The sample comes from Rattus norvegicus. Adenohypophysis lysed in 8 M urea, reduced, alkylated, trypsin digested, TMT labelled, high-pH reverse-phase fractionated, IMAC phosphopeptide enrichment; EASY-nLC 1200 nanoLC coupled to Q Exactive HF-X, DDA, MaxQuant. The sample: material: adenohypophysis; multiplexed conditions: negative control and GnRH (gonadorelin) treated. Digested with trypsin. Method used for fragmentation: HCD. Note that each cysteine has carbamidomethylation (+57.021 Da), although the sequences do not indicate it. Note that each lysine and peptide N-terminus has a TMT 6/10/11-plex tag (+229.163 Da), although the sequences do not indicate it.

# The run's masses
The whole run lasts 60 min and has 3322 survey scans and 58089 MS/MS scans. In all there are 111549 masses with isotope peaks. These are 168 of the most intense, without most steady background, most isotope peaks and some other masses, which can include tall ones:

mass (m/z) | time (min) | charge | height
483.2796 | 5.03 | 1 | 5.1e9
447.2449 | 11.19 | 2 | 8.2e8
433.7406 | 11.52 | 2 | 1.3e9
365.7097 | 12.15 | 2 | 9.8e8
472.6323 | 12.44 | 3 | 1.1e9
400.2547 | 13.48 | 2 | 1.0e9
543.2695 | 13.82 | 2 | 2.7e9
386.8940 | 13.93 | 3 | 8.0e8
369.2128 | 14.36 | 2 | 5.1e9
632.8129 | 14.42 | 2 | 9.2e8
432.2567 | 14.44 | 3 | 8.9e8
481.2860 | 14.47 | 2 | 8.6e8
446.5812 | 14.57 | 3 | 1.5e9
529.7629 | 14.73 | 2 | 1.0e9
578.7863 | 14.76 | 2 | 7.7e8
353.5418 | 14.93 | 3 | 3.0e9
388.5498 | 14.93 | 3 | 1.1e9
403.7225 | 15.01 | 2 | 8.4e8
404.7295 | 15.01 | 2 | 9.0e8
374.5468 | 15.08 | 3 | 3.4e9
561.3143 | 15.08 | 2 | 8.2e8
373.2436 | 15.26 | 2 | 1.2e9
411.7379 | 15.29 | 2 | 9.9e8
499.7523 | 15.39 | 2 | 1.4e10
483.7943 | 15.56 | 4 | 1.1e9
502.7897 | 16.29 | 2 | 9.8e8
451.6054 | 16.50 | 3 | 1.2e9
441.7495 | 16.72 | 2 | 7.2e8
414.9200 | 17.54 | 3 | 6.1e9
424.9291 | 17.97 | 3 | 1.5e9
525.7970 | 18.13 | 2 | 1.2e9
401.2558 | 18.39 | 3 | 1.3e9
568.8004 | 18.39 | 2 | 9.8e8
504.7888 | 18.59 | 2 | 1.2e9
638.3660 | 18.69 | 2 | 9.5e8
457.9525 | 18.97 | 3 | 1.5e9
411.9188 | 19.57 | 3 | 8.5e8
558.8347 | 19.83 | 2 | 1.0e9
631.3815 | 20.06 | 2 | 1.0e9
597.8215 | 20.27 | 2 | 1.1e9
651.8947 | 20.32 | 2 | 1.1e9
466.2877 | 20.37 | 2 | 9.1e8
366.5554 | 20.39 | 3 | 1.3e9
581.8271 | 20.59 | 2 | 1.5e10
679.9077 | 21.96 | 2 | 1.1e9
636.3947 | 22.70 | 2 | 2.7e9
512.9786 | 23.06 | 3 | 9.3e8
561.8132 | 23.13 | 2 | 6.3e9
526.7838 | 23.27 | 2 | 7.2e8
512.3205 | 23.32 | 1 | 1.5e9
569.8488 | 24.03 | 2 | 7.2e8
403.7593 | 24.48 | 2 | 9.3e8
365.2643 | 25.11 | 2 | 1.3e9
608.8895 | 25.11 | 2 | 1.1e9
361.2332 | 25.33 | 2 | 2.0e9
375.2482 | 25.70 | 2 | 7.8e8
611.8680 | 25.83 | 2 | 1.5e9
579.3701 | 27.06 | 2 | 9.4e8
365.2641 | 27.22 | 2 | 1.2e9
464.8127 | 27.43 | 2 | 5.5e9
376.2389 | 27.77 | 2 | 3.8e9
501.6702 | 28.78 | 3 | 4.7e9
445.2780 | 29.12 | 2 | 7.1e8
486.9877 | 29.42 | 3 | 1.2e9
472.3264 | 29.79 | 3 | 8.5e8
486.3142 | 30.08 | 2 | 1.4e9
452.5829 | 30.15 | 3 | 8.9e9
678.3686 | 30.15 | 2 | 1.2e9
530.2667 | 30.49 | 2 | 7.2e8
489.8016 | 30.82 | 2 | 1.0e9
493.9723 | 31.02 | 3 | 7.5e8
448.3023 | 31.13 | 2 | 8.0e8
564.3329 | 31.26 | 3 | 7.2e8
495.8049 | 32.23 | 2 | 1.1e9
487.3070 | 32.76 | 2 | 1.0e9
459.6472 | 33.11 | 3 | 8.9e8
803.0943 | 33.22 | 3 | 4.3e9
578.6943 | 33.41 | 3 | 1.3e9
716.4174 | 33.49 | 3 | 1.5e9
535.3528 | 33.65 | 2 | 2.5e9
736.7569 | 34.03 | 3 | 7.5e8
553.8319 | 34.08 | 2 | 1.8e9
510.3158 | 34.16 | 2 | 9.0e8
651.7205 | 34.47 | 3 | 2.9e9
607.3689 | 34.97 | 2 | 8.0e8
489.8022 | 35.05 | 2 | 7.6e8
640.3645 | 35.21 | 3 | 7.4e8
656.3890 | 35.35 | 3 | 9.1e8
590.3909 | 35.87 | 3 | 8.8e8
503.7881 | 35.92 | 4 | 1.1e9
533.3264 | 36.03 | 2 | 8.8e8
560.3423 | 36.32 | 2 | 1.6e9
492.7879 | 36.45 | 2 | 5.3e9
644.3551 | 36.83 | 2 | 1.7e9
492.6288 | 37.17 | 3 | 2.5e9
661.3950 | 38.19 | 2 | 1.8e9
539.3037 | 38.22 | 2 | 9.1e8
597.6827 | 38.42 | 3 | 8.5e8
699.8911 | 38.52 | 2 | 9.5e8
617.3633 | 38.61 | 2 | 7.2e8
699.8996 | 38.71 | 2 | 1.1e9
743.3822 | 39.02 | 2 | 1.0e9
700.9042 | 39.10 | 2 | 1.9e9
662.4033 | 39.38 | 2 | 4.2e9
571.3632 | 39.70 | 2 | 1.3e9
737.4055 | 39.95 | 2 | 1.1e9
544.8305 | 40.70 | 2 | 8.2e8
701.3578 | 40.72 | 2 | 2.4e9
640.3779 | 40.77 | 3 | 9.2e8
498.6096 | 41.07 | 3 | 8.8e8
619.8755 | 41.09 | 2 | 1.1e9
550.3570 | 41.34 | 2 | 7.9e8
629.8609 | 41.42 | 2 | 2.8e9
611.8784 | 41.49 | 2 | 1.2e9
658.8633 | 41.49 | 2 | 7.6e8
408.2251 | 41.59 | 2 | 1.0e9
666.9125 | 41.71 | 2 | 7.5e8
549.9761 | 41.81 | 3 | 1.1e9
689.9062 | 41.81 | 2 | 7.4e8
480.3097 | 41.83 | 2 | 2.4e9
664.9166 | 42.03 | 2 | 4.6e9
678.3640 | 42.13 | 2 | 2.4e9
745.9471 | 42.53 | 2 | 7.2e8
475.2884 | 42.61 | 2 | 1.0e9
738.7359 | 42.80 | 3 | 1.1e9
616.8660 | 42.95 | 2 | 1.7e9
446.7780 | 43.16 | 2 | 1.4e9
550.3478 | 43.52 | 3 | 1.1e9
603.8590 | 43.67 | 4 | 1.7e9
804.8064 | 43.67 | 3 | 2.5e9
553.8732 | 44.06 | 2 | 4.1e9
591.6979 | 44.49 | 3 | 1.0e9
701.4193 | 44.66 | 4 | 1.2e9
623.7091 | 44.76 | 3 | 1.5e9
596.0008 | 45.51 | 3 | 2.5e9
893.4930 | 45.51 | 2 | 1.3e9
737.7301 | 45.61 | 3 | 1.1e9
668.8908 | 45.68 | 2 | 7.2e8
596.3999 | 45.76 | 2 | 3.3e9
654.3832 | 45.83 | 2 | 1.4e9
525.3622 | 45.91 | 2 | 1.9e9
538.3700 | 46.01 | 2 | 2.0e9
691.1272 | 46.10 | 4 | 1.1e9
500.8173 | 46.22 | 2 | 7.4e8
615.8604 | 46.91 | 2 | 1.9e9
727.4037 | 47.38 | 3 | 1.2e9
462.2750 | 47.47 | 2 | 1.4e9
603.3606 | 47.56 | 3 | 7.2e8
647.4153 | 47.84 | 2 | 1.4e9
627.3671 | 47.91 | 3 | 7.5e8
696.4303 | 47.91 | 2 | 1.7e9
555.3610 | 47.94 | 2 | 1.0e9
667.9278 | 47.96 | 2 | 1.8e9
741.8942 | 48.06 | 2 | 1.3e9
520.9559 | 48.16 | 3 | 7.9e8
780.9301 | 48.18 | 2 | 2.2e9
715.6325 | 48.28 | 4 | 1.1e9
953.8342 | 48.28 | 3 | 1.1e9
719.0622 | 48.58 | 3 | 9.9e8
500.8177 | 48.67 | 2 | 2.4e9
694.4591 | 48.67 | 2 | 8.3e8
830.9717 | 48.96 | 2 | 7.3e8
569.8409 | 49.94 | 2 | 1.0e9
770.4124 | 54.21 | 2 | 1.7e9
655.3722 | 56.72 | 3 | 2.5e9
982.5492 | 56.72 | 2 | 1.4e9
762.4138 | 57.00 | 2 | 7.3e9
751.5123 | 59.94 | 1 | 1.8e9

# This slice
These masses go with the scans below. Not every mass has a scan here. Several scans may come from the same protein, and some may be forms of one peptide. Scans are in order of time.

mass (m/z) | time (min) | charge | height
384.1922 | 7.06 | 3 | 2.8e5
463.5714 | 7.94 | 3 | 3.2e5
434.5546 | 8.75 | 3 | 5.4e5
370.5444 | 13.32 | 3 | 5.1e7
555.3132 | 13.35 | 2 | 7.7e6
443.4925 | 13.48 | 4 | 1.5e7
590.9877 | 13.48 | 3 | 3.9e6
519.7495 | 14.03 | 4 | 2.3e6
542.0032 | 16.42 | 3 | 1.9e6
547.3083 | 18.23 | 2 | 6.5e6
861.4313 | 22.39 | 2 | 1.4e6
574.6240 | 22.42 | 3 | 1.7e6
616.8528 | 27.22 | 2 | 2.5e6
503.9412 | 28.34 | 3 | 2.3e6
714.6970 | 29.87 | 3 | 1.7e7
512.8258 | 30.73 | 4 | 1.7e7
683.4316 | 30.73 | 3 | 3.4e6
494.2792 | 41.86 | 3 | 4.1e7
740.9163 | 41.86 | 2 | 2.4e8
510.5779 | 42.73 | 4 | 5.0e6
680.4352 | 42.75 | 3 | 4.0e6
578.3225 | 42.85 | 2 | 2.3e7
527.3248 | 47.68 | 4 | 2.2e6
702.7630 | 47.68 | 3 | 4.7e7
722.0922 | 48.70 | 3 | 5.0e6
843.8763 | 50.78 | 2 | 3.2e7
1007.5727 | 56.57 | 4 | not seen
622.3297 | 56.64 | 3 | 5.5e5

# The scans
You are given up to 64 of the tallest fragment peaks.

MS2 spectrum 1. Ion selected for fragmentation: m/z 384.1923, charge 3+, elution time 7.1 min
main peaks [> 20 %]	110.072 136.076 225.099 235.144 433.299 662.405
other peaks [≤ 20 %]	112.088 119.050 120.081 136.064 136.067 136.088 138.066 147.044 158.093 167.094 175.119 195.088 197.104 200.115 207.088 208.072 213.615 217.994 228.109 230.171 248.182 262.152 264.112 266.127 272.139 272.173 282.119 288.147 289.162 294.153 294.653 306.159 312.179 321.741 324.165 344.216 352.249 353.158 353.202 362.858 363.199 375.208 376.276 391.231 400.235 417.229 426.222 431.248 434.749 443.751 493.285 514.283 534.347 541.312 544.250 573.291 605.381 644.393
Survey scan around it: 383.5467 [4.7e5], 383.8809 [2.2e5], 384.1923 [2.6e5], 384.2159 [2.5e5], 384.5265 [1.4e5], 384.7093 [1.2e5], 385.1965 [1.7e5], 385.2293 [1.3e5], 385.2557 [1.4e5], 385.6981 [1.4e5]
Putative peptide: NSM[Oxidation]FHNR (almost certain)
Protein: Protein arginine N-methyltransferase 1 (Prmt1, Q63009)
Ions assigned:
175.119: y1
289.162: y2
426.222: y3
213.615: y3^2+
573.291: y4
344.216: b1
431.248: b2
158.093: y1-NH3
272.139: y2-NH3
514.283: b3-CH4SO
362.858: parent-CH4SO^3+
110.072: Imm-H
112.088: Imm-R-NH3
120.081: Imm-F
230.171: intact tag

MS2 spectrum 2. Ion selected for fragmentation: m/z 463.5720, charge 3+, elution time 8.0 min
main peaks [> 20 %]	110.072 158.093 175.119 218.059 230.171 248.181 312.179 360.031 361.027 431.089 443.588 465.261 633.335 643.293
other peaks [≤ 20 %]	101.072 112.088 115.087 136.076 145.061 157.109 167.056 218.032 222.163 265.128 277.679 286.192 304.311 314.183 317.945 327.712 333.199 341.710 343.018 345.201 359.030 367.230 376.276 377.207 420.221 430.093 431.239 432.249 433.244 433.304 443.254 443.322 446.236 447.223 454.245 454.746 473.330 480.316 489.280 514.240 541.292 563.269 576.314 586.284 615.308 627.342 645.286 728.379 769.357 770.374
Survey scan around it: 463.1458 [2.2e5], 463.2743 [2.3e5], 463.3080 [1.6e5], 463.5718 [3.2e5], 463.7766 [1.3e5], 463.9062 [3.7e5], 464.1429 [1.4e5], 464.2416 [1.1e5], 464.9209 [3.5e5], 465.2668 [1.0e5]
Putative peptide: no confident match

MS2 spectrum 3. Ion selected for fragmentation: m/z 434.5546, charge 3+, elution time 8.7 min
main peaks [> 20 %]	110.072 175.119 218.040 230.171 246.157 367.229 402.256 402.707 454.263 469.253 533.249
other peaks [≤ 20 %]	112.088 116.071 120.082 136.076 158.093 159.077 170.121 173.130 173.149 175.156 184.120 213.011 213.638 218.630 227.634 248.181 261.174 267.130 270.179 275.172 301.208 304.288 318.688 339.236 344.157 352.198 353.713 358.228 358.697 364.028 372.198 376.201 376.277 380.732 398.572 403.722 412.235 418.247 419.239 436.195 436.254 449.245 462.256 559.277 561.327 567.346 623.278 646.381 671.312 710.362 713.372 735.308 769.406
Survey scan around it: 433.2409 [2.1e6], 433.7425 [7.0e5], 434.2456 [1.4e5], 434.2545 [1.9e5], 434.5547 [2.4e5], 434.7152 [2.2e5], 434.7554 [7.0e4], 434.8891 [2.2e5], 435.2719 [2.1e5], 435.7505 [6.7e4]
Putative peptide: HSLSDPNM[Oxidation]R (almost certain)
Protein: Nuclear receptor binding protein 2 (Nrbp2, D3ZA69)
Ions assigned:
175.119: y1
436.195: y3
533.249: y4
267.130: y4^2+
735.308: y6
367.229: b1
184.120: b1^2+
454.263: b2
227.634: b2^2+
567.346: b3
769.406: b5
158.093: y1-NH3
372.198: y3-CH4SO
469.253: y4-CH4SO
671.312: y6-CH4SO
436.254: b2-H2O
218.630: b2-H2O^2+
275.172: b3-H2O^2+
318.688: b4-H2O^2+
376.201: b5-H2O^2+
339.236: a1
110.072: Imm-H
112.088: Imm-R-NH3
230.171: intact tag

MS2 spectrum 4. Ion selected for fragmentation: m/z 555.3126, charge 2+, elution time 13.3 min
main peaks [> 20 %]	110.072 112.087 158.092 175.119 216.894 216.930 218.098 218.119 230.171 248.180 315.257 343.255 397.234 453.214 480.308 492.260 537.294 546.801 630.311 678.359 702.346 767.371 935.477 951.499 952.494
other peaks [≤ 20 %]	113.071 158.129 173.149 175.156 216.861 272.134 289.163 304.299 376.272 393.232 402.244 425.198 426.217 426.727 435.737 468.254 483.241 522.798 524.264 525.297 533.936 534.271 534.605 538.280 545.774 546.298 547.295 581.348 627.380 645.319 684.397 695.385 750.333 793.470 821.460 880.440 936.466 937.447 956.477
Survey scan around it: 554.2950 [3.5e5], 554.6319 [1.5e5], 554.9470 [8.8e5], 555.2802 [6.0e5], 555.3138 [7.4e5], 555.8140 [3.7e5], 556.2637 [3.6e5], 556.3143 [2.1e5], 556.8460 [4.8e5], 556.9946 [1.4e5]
Putative peptide: LHFGHNR (almost certain)
Protein: Electrogenic aspartate/glutamate antiporter SLC25A12, mitochondrial (Slc25a12, F1LX07)
Ions assigned:
175.119: y1
289.163: y2
426.217: y3
483.241: y4
630.311: y5
767.371: y6
343.255: b1
480.308: b2
627.380: b3
684.397: b4
821.460: b5
468.254: b6^2+
158.092: y1-NH3
272.134: y2-NH3
750.333: y6-NH3
315.257: a1
793.470: a5
546.298: parent-H2O^2+
546.801: parent-NH3^2+
110.072: Imm-H
112.087: Imm-R-NH3
230.171: intact tag

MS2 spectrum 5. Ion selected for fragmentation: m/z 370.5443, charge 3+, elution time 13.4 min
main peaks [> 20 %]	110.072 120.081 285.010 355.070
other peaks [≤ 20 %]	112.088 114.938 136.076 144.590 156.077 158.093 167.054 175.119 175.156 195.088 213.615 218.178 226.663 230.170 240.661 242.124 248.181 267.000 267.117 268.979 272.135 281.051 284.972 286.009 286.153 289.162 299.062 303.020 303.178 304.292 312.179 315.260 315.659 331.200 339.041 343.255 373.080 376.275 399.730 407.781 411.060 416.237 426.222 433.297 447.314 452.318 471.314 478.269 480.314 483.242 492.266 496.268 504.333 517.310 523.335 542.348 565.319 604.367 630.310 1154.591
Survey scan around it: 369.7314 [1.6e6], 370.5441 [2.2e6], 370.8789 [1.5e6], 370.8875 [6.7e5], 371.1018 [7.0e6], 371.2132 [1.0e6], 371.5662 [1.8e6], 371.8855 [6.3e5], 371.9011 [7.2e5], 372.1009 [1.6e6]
The same neutral mass as scan 4, at another charge and at about the same time. The peaks in common include that scan's b1, b2, y1, y2, y3, y4 and y5.
Putative peptide: LHFGHNR (almost certain)
Protein: Electrogenic aspartate/glutamate antiporter SLC25A12, mitochondrial (Slc25a12, F1LX07)
Ions assigned:
175.119: y1
289.162: y2
426.222: y3
213.615: y3^2+
483.242: y4
242.124: y4^2+
630.310: y5
315.659: y5^2+
343.255: b1
480.314: b2
240.661: b2^2+
158.093: y1-NH3
272.135: y2-NH3
315.260: a1
452.318: a2
110.072: Imm-H
112.088: Imm-R-NH3
120.081: Imm-F
230.170: intact tag

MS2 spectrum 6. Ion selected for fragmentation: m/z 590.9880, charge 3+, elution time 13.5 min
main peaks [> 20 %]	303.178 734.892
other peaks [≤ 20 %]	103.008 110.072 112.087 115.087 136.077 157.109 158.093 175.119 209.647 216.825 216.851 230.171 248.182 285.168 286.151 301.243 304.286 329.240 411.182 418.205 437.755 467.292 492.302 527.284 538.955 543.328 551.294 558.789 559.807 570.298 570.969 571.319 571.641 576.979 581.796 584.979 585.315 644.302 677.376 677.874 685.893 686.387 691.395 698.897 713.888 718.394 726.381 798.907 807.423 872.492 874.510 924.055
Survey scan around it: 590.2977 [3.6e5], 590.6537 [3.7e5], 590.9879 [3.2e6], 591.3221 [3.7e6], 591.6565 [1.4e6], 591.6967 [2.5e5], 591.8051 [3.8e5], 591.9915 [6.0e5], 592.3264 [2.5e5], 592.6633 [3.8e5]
Putative peptide: VYPERPRPEDQR (almost certain)
Protein: Homocysteine inducible ER protein with ubiquitin like domain 1 (Herpud1, A0A8I6B3C5)
Ions assigned:
175.119: y1
303.178: y2
418.205: y3
644.302: y5
527.284: y8^2+
329.240: b1
492.302: b2
718.394: b4
874.510: b5
437.755: b5^2+
677.376: b9^2+
734.892: b10^2+
157.109: y1-H2O
158.093: y1-NH3
285.168: y2-H2O
286.151: y2-NH3
726.381: b10-NH3^2+
301.243: a1
584.979: parent-H2O^3+
585.315: parent-NH3^3+
112.087: Imm-R-NH3
136.077: Imm-Y
230.171: intact tag
677.874: b9^2+ 13C

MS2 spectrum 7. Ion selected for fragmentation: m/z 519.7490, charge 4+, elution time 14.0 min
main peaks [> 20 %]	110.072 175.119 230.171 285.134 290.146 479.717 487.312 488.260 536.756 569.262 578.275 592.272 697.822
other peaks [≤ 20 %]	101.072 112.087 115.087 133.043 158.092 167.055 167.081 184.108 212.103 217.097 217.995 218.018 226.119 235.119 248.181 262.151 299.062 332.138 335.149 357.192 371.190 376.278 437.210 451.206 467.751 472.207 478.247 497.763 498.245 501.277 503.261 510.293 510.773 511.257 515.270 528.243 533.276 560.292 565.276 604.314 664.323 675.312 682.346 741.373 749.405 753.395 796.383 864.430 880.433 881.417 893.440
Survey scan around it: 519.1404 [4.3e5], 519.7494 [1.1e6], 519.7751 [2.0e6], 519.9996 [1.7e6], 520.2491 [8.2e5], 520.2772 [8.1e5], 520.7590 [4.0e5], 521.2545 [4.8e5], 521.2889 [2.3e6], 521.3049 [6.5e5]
Putative peptide: DGTTHCGPQPNLPHCR (almost certain)
Protein: Kielin cysteine rich BMP regulator (Kcp, D3ZGP6)
Ions assigned:
175.119: y1
335.149: y2
472.207: y3
569.262: y4
285.134: y4^2+
682.346: y5
796.383: y6
893.440: y7
511.257: y8^2+
604.314: b4
741.373: b5
371.190: b5^2+
451.206: b6^2+
479.717: b7^2+
528.243: b8^2+
592.272: b9^2+
697.822: b11^2+
158.092: y1-NH3
184.108: int. PN-CO
212.103: int. PN
226.119: int. PQ
235.119: int. PH
101.072: Imm-Q
110.072: Imm-H
112.087: Imm-R-NH3
133.043: Imm-C(cam)
230.171: intact tag

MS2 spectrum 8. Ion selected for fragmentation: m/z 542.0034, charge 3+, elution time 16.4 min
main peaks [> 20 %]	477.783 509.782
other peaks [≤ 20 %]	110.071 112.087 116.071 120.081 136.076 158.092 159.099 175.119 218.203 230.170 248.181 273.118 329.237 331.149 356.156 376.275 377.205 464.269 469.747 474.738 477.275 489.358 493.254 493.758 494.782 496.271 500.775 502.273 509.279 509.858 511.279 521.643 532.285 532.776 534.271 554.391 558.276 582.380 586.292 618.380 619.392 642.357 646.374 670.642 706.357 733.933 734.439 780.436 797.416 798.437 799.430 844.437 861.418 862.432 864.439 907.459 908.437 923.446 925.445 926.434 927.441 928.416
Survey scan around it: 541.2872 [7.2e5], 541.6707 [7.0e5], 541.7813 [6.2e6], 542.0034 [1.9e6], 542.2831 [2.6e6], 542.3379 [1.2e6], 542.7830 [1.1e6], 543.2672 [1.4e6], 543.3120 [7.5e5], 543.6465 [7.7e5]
Putative peptide: unknown

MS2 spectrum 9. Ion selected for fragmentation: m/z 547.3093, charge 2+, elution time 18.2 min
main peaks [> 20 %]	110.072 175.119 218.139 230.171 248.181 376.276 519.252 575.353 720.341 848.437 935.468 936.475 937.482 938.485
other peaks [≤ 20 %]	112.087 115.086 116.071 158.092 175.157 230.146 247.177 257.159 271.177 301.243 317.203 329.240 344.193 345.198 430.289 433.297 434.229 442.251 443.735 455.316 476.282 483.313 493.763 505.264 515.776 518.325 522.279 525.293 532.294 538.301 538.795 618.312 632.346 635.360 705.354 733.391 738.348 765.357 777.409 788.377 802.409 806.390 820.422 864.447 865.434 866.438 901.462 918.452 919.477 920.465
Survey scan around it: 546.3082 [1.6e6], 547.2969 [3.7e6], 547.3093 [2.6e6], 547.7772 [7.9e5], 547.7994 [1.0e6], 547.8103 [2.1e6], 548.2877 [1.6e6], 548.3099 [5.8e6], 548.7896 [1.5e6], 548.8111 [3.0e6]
Putative peptide: SSDLTSVR (almost certain)
Protein: Acyl-CoA-binding domain-containing protein 5 (Acbd5, A0A8I6AH07)
Ions assigned:
175.119: y1
575.353: y5
777.409: y7
317.203: b1
519.252: b3
632.346: b4
733.391: b5
820.422: b6
919.477: b7
158.092: y1-NH3
257.159: y2-NH3
344.193: y3-NH3
802.409: b6-H2O
538.301: parent-H2O^2+
538.795: parent-NH3^2+
112.087: Imm-R-NH3
230.171: intact tag

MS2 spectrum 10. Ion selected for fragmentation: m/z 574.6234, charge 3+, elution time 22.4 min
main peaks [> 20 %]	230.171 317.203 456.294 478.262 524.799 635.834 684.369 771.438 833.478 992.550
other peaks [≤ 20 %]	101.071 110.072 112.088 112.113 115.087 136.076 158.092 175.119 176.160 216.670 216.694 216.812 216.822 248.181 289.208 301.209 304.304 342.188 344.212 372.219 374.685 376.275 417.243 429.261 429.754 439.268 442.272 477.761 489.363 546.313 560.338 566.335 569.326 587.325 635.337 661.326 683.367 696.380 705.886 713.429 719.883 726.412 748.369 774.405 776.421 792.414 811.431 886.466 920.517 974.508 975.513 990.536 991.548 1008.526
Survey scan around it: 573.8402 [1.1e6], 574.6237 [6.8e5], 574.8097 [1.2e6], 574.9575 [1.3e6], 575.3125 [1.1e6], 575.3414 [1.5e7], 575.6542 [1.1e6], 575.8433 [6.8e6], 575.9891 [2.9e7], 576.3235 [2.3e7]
Putative peptide: NPQNQYPSELM[Oxidation]R (highly likely)
Protein: DNA replication licensing factor MCM7 (Mcm7, A6KSS8)
Ions assigned:
175.119: y1
748.369: y6
374.685: y6^2+
344.212: b1
569.326: b3
683.367: b4
811.431: b5
974.508: b6
158.092: y1-NH3
684.369: y6-CH4SO
101.071: Imm-Q
112.088: Imm-R-NH3
136.076: Imm-Y
230.171: intact tag
975.513: b6 13C

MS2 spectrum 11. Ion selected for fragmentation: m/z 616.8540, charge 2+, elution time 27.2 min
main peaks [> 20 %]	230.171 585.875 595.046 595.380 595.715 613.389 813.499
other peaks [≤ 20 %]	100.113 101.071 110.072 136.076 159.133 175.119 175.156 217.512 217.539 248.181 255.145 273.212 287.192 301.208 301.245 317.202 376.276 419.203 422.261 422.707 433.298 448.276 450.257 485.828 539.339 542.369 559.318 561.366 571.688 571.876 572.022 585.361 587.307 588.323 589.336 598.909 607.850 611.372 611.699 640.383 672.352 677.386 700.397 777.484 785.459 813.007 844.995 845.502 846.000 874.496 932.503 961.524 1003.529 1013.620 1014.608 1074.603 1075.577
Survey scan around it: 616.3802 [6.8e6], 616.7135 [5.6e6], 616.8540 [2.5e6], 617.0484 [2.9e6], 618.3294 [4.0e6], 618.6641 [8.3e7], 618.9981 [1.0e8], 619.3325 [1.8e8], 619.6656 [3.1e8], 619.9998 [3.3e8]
Putative peptide: AFLGQQSPR (highly likely)
Protein: Mitotic spindle positioning (Misp, A0A8I6GB45)
Ions assigned:
175.119: y1
672.352: y6
932.503: y8
301.208: b1
448.276: b2
561.366: b3
874.496: b6
961.524: b7
255.145: y2-NH3
273.212: a1
607.850: parent-H2O^2+
101.071: Imm-Q
230.171: intact tag

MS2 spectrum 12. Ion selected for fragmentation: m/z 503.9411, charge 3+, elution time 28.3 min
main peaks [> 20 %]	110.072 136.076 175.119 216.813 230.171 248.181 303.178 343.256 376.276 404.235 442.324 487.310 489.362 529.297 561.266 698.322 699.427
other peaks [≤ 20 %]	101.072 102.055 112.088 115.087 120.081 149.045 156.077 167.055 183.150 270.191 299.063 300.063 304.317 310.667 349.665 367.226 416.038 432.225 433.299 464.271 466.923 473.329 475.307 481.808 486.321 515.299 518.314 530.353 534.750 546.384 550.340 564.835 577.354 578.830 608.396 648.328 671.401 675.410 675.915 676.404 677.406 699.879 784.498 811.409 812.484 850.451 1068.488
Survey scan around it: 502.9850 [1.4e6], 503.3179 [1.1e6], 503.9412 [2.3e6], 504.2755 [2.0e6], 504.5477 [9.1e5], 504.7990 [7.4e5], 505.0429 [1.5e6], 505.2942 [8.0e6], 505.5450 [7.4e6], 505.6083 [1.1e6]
Putative peptide: LVPCLHEEQR (almost certain)
Protein: Transcription termination factor 4, mitochondrial (Mterf4, Q4G078)
Ions assigned:
175.119: y1
303.178: y2
432.225: y3
561.266: y4
698.322: y5
349.665: y5^2+
811.409: y6
1068.488: y8
534.750: y8^2+
343.256: b1
442.324: b2
101.072: Imm-Q
102.055: Imm-E
110.072: Imm-H
112.088: Imm-R-NH3
230.171: intact tag

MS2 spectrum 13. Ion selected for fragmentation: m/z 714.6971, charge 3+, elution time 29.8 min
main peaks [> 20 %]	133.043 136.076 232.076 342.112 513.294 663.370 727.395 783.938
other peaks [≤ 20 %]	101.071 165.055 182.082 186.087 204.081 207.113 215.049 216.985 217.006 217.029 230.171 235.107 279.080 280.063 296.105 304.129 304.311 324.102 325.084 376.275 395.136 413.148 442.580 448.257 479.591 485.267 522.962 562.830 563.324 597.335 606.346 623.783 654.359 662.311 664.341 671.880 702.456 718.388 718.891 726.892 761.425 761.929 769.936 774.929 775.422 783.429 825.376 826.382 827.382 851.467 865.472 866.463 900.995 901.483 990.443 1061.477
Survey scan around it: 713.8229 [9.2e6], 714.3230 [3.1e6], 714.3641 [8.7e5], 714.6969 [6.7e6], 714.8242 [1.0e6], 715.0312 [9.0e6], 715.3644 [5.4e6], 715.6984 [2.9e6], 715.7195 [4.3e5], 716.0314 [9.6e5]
Putative peptide: KDHADVSNQLYACY (almost certain)
Protein: V-type proton ATPase subunit B, brain isoform (Atp6v1b2, P62815)
Ions assigned:
182.082: y1
342.112: y2
413.148: y3
702.456: b2
513.294: b5^2+
562.830: b6^2+
606.346: b7^2+
663.370: b8^2+
727.395: b9^2+
783.938: b10^2+
865.472: b11^2+
900.995: b12^2+
324.102: y2-H2O
395.136: y3-H2O
597.335: b7-H2O^2+
654.359: b8-H2O^2+
718.388: b9-H2O^2+
718.891: b9-NH3^2+
774.929: b10-H2O^2+
775.422: b10-NH3^2+
204.081: int. AC-CO
207.113: int. YA-CO
232.076: int. AC
235.107: int. YA
101.071: Imm-Q
133.043: Imm-C(cam)
136.076: Imm-Y
230.171: intact tag

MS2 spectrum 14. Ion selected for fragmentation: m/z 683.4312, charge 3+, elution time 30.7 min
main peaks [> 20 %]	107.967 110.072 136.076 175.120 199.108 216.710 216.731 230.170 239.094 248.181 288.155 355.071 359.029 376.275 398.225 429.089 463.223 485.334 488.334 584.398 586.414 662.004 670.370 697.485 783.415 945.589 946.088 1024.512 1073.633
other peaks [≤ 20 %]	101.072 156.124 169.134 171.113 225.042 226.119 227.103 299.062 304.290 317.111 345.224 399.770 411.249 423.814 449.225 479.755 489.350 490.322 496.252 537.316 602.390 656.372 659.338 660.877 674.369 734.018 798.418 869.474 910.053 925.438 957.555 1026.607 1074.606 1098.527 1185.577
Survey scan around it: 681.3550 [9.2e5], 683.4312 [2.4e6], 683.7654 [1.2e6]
Putative peptide: EKELDELKK (highly likely)
Protein: Sodium/potassium-transporting ATPase subunit alpha-2 (Atp1a2, P06686)
Ions assigned:
376.275: y1
423.814: y3^2+
488.334: y4^2+
602.390: y6^2+
1073.633: b5
537.316: b5^2+
230.170: intact tag

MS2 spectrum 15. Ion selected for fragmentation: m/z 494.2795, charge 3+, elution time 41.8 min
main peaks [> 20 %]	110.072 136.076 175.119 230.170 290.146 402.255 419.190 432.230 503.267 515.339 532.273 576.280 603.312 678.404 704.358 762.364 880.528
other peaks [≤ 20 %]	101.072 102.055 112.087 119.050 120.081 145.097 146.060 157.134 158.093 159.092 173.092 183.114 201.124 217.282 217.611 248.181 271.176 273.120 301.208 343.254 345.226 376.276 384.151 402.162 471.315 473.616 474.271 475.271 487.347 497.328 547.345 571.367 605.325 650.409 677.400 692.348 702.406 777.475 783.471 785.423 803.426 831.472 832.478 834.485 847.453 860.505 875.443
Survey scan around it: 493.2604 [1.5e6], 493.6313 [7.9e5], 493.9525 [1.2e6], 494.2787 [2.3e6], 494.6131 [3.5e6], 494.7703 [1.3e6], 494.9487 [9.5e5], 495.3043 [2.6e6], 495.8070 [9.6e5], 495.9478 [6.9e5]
Putative peptide: ATLYVTAIEDR (almost certain)
Protein: Protein arginine N-methyltransferase 1 (Prmt1, Q63009)
Ions assigned:
175.119: y1
290.146: y2
419.190: y3
532.273: y4
603.312: y5
704.358: y6
803.426: y7
301.208: b1
402.255: b2
515.339: b3
678.404: b4
777.475: b5
158.093: y1-NH3
273.120: y2-NH3
402.162: y3-NH3
785.423: y7-H2O
497.328: b3-H2O
860.505: b6-H2O
487.347: a3
650.409: a4
145.097: int. TA-CO
173.092: int. TA
183.114: int. VT-H2O
201.124: int. VT
102.055: Imm-E
112.087: Imm-R-NH3
136.076: Imm-Y
230.170: intact tag

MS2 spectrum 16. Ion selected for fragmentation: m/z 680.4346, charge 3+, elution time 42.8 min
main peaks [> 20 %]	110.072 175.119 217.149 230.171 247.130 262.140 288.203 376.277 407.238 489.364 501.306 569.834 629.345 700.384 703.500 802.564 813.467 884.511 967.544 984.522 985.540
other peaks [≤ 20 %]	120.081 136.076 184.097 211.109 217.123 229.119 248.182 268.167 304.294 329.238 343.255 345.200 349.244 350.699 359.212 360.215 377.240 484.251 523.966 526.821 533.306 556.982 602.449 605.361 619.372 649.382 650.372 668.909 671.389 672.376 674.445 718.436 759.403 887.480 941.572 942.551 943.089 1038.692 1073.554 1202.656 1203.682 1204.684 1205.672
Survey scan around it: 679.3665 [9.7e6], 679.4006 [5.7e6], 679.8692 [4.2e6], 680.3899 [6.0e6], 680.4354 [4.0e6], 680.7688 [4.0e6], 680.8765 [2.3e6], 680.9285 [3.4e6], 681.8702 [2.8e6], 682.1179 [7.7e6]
Putative peptide: AN[Deamidated]KLDHVVTIIK (highly likely)
Protein: Protein arginine N-methyltransferase 1 (Prmt1, Q63009)
Ions assigned:
376.277: y1
489.364: y2
602.449: y3
703.500: y4
802.564: y5
1038.692: y7
501.306: b5^2+
569.834: b6^2+
619.372: b7^2+
668.909: b8^2+
674.445: parent-H2O^3+
110.072: Imm-H
230.171: intact tag

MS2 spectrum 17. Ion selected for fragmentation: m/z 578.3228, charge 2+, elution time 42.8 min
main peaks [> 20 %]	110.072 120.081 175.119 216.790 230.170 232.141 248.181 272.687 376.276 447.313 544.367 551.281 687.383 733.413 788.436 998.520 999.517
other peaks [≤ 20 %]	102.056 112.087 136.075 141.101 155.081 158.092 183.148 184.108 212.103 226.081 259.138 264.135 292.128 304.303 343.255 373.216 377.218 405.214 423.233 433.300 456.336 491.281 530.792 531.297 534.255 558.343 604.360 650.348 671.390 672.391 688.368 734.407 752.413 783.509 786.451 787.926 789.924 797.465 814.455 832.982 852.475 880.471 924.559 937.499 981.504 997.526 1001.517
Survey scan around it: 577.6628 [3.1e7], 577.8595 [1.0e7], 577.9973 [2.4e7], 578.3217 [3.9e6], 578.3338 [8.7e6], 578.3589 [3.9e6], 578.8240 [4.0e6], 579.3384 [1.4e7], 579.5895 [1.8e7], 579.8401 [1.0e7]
Putative peptide: FNIEFTR (about even)
Protein: Protein arginine N-methyltransferase 1 (Prmt1, Q63009), if the peptide is right
Ions assigned:
175.119: y1
423.233: y3
491.281: b2
604.360: b3
733.413: b4
880.471: b5
158.092: y1-NH3
259.138: y2-NH3
852.475: a5
102.056: Imm-E
112.087: Imm-R-NH3
120.081: Imm-F
230.170: intact tag

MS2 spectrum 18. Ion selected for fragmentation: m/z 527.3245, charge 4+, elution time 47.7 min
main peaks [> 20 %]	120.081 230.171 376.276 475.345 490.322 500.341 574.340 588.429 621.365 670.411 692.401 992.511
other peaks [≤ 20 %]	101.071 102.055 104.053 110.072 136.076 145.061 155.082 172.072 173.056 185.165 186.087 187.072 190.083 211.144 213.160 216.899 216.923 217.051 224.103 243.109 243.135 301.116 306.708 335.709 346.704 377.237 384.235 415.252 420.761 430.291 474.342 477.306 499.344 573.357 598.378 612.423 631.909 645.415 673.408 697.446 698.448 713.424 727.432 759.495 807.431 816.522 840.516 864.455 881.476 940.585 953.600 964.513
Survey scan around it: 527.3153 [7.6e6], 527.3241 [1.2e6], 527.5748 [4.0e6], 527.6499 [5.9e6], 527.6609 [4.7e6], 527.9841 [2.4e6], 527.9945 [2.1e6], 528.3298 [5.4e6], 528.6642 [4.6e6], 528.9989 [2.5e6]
Putative peptide: TVSGVNGPLVILDHVK (almost certain)
Protein: V-type proton ATPase subunit B, brain isoform (Atp6v1b2, P62815)
Ions assigned:
376.276: y1
475.345: y2
306.708: y3^2+
727.432: y4
840.516: y5
420.761: y5^2+
953.600: y6
477.306: y6^2+
631.909: y9^2+
430.291: b2
574.340: b4
673.408: b5
645.415: a5
110.072: Imm-H
230.171: intact tag

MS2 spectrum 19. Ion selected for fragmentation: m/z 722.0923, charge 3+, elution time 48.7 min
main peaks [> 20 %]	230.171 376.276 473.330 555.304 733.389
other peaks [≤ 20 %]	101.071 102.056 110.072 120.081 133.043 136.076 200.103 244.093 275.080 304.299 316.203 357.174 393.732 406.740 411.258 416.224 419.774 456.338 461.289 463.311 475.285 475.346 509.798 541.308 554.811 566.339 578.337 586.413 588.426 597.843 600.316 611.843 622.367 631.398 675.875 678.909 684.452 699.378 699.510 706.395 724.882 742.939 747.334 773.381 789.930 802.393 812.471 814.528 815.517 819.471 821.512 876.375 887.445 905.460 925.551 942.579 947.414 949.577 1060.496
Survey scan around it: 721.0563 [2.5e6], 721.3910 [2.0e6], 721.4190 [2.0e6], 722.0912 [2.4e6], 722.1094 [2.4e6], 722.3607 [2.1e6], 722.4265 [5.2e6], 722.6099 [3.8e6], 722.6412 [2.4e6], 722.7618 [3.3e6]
Putative peptide: LLLDHQCLQDLLPK (almost certain)
Protein: Homocysteine inducible ER protein with ubiquitin like domain 1 (Herpud1, A0A8I6B3C5)
Ions assigned:
376.276: y1
473.330: y2
586.413: y3
814.528: y5
942.579: y6
456.338: b2
684.452: b4
821.512: b5
411.258: b5^2+
949.577: b6
475.285: b6^2+
555.304: b7^2+
611.843: b8^2+
675.875: b9^2+
733.389: b10^2+
789.930: b11^2+
925.551: y6-NH3
724.882: b10-NH3^2+
244.093: int. QD
101.071: Imm-Q
110.072: Imm-H
133.043: Imm-C(cam)
230.171: intact tag

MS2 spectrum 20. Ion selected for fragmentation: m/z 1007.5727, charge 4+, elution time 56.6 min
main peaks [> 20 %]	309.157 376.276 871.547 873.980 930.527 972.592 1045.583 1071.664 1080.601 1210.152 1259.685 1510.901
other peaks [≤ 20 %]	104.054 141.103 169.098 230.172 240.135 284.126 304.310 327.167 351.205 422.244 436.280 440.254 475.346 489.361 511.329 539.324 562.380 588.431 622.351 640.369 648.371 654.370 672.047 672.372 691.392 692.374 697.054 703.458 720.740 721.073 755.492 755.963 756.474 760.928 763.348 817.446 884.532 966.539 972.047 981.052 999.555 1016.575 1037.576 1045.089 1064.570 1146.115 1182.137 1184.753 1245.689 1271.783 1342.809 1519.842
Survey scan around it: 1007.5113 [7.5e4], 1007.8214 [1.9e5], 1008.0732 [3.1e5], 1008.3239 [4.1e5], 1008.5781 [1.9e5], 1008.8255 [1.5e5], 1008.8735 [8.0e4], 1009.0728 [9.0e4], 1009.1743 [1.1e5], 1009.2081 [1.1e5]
Putative peptide: LLLADENGHVGGINLLTAGAMAGVPAASLVTPADVIK (highly likely)
Protein: Electrogenic aspartate/glutamate antiporter SLC25A12, mitochondrial (Slc25a12, F1LX07)
Ions assigned:
376.276: y1
489.361: y2
588.431: y3
703.458: y4
871.547: y6
436.280: y6^2+
972.592: y7
1071.664: y8
1184.753: y9
1271.783: y10
1342.809: y11
1510.901: y13
755.963: y13^2+
755.492: b5
884.532: b6
756.474: y5-H2O
1037.576: b8-H2O
972.047: b17-NH3^2+
1519.842: b30-NH3^2+
141.103: int. PA-CO
169.098: int. PA
240.135: int. PAA
284.126: int. PAD
327.167: int. PAAS
440.254: int. PAASL
539.324: int. PAASLV
104.054: Imm-M
230.172: intact tag

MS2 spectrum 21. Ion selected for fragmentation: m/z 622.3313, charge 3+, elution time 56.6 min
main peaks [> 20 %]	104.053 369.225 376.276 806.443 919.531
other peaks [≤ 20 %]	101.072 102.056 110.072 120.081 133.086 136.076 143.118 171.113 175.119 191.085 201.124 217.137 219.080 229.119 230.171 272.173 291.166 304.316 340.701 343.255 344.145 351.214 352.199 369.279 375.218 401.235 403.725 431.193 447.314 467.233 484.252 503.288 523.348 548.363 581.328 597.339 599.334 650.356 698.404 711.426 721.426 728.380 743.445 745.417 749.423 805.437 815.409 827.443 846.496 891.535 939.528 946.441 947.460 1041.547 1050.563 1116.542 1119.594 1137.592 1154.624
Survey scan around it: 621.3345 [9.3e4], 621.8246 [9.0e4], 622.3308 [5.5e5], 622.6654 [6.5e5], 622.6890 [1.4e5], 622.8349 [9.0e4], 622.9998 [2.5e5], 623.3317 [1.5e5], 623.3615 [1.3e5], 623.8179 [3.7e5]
Putative peptide: LCFVGLMSMIDPPR (almost certain)
Protein: Sodium/potassium-transporting ATPase subunit alpha-2 (Atp1a2, P06686) (or a close relative)
Ions assigned:
175.119: y1
272.173: y2
369.225: y3
484.252: y4
597.339: y5
728.380: y6
815.409: y7
946.441: y8
1116.542: y10
343.255: b1
503.288: b2
650.356: b3
749.423: b4
806.443: b5
919.531: b6
1050.563: b7
1137.592: b8
351.214: y3-H2O
352.199: y3-NH3
467.233: y4-NH3
1119.594: b8-H2O
721.426: a4
891.535: a6
143.118: int. GL-CO
171.113: int. GL
191.085: int. MS-CO
201.124: int. ID-CO
219.080: int. MS
229.119: int. ID
104.053: Imm-M
120.081: Imm-F
230.171: intact tag

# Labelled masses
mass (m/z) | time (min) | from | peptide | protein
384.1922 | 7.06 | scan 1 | NSM[Oxidation]FHNR | Prmt1
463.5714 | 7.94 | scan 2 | unassigned | -
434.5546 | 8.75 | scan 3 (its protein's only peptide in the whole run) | HSLSDPNM[Oxidation]R | Nrbp2 (rests on one peptide)
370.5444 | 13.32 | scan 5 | LHFGHNR | Slc25a12
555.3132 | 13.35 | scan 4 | LHFGHNR | Slc25a12
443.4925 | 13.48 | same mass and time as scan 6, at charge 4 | VYPERPRPEDQR | Herpud1
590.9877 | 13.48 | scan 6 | VYPERPRPEDQR | Herpud1
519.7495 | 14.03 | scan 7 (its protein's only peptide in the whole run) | DGTTHCGPQPNLPHCR | Kcp (rests on one peptide)
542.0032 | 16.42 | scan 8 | unassigned | -
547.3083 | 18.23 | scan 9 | SSDLTSVR | Acbd5
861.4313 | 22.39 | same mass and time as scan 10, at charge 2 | NPQNQYPSELM[Oxidation]R | Mcm7
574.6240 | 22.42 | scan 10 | NPQNQYPSELM[Oxidation]R | Mcm7
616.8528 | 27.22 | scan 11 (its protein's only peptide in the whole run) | AFLGQQSPR | Misp (rests on one peptide)
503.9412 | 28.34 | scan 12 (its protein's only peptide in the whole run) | LVPCLHEEQR | Mterf4 (rests on one peptide)
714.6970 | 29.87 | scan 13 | KDHADVSNQLYACY | Atp6v1b2
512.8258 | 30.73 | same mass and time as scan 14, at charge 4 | EKELDELKK | Atp1a2
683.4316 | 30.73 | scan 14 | EKELDELKK | Atp1a2
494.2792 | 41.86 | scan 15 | ATLYVTAIEDR | Prmt1
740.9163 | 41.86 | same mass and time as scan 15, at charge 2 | ATLYVTAIEDR | Prmt1
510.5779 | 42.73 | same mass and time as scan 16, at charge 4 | AN[Deamidated]KLDHVVTIIK | Prmt1
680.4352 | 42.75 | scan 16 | AN[Deamidated]KLDHVVTIIK | Prmt1
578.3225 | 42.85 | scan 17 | FNIEFTR (only a guess) | Prmt1, if the peptide is right
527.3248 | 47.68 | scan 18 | TVSGVNGPLVILDHVK | Atp6v1b2
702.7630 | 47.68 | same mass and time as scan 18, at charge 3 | TVSGVNGPLVILDHVK | Atp6v1b2
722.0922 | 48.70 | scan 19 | LLLDHQCLQDLLPK | Herpud1
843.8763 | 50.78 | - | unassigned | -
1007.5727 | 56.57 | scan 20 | LLLADENGHVGGINLLTAGAMAGVPAASLVTPADVIK | Slc25a12
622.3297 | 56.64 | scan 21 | LCFVGLMSMIDPPR | Atp1a2 (or a close relative)

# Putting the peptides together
- Scans 1, 15 and 16: 3 peptides of Protein arginine N-methyltransferase 1 (Prmt1, Q63009). These scans cover residues 60-66, 114-125 and 178-188 of its 353 residues. Scan 17 may belong here too.
- Scans 4, 5 and 20: 2 peptides of Electrogenic aspartate/glutamate antiporter SLC25A12, mitochondrial (Slc25a12, F1LX07). These scans cover residues 135-141 and 506-542 of its 676 residues.
- Scans 6 and 19: 2 peptides of Homocysteine inducible ER protein with ubiquitin like domain 1 (Herpud1, A0A8I6B3C5). These scans cover residues 142-153 and 160-173 of its 489 residues.
- Scans 13 and 18: 2 peptides of V-type proton ATPase subunit B, brain isoform (Atp6v1b2, P62815). These scans cover residues 49-64 and 413-426 of its 511 residues.
- Scans 14 and 21: 2 peptides of Sodium/potassium-transporting ATPase subunit alpha-2 (Atp1a2, P06686). These scans cover residues 27-35 and 580-593 of its 1020 residues. 1 of the peptides could also come from a close relative.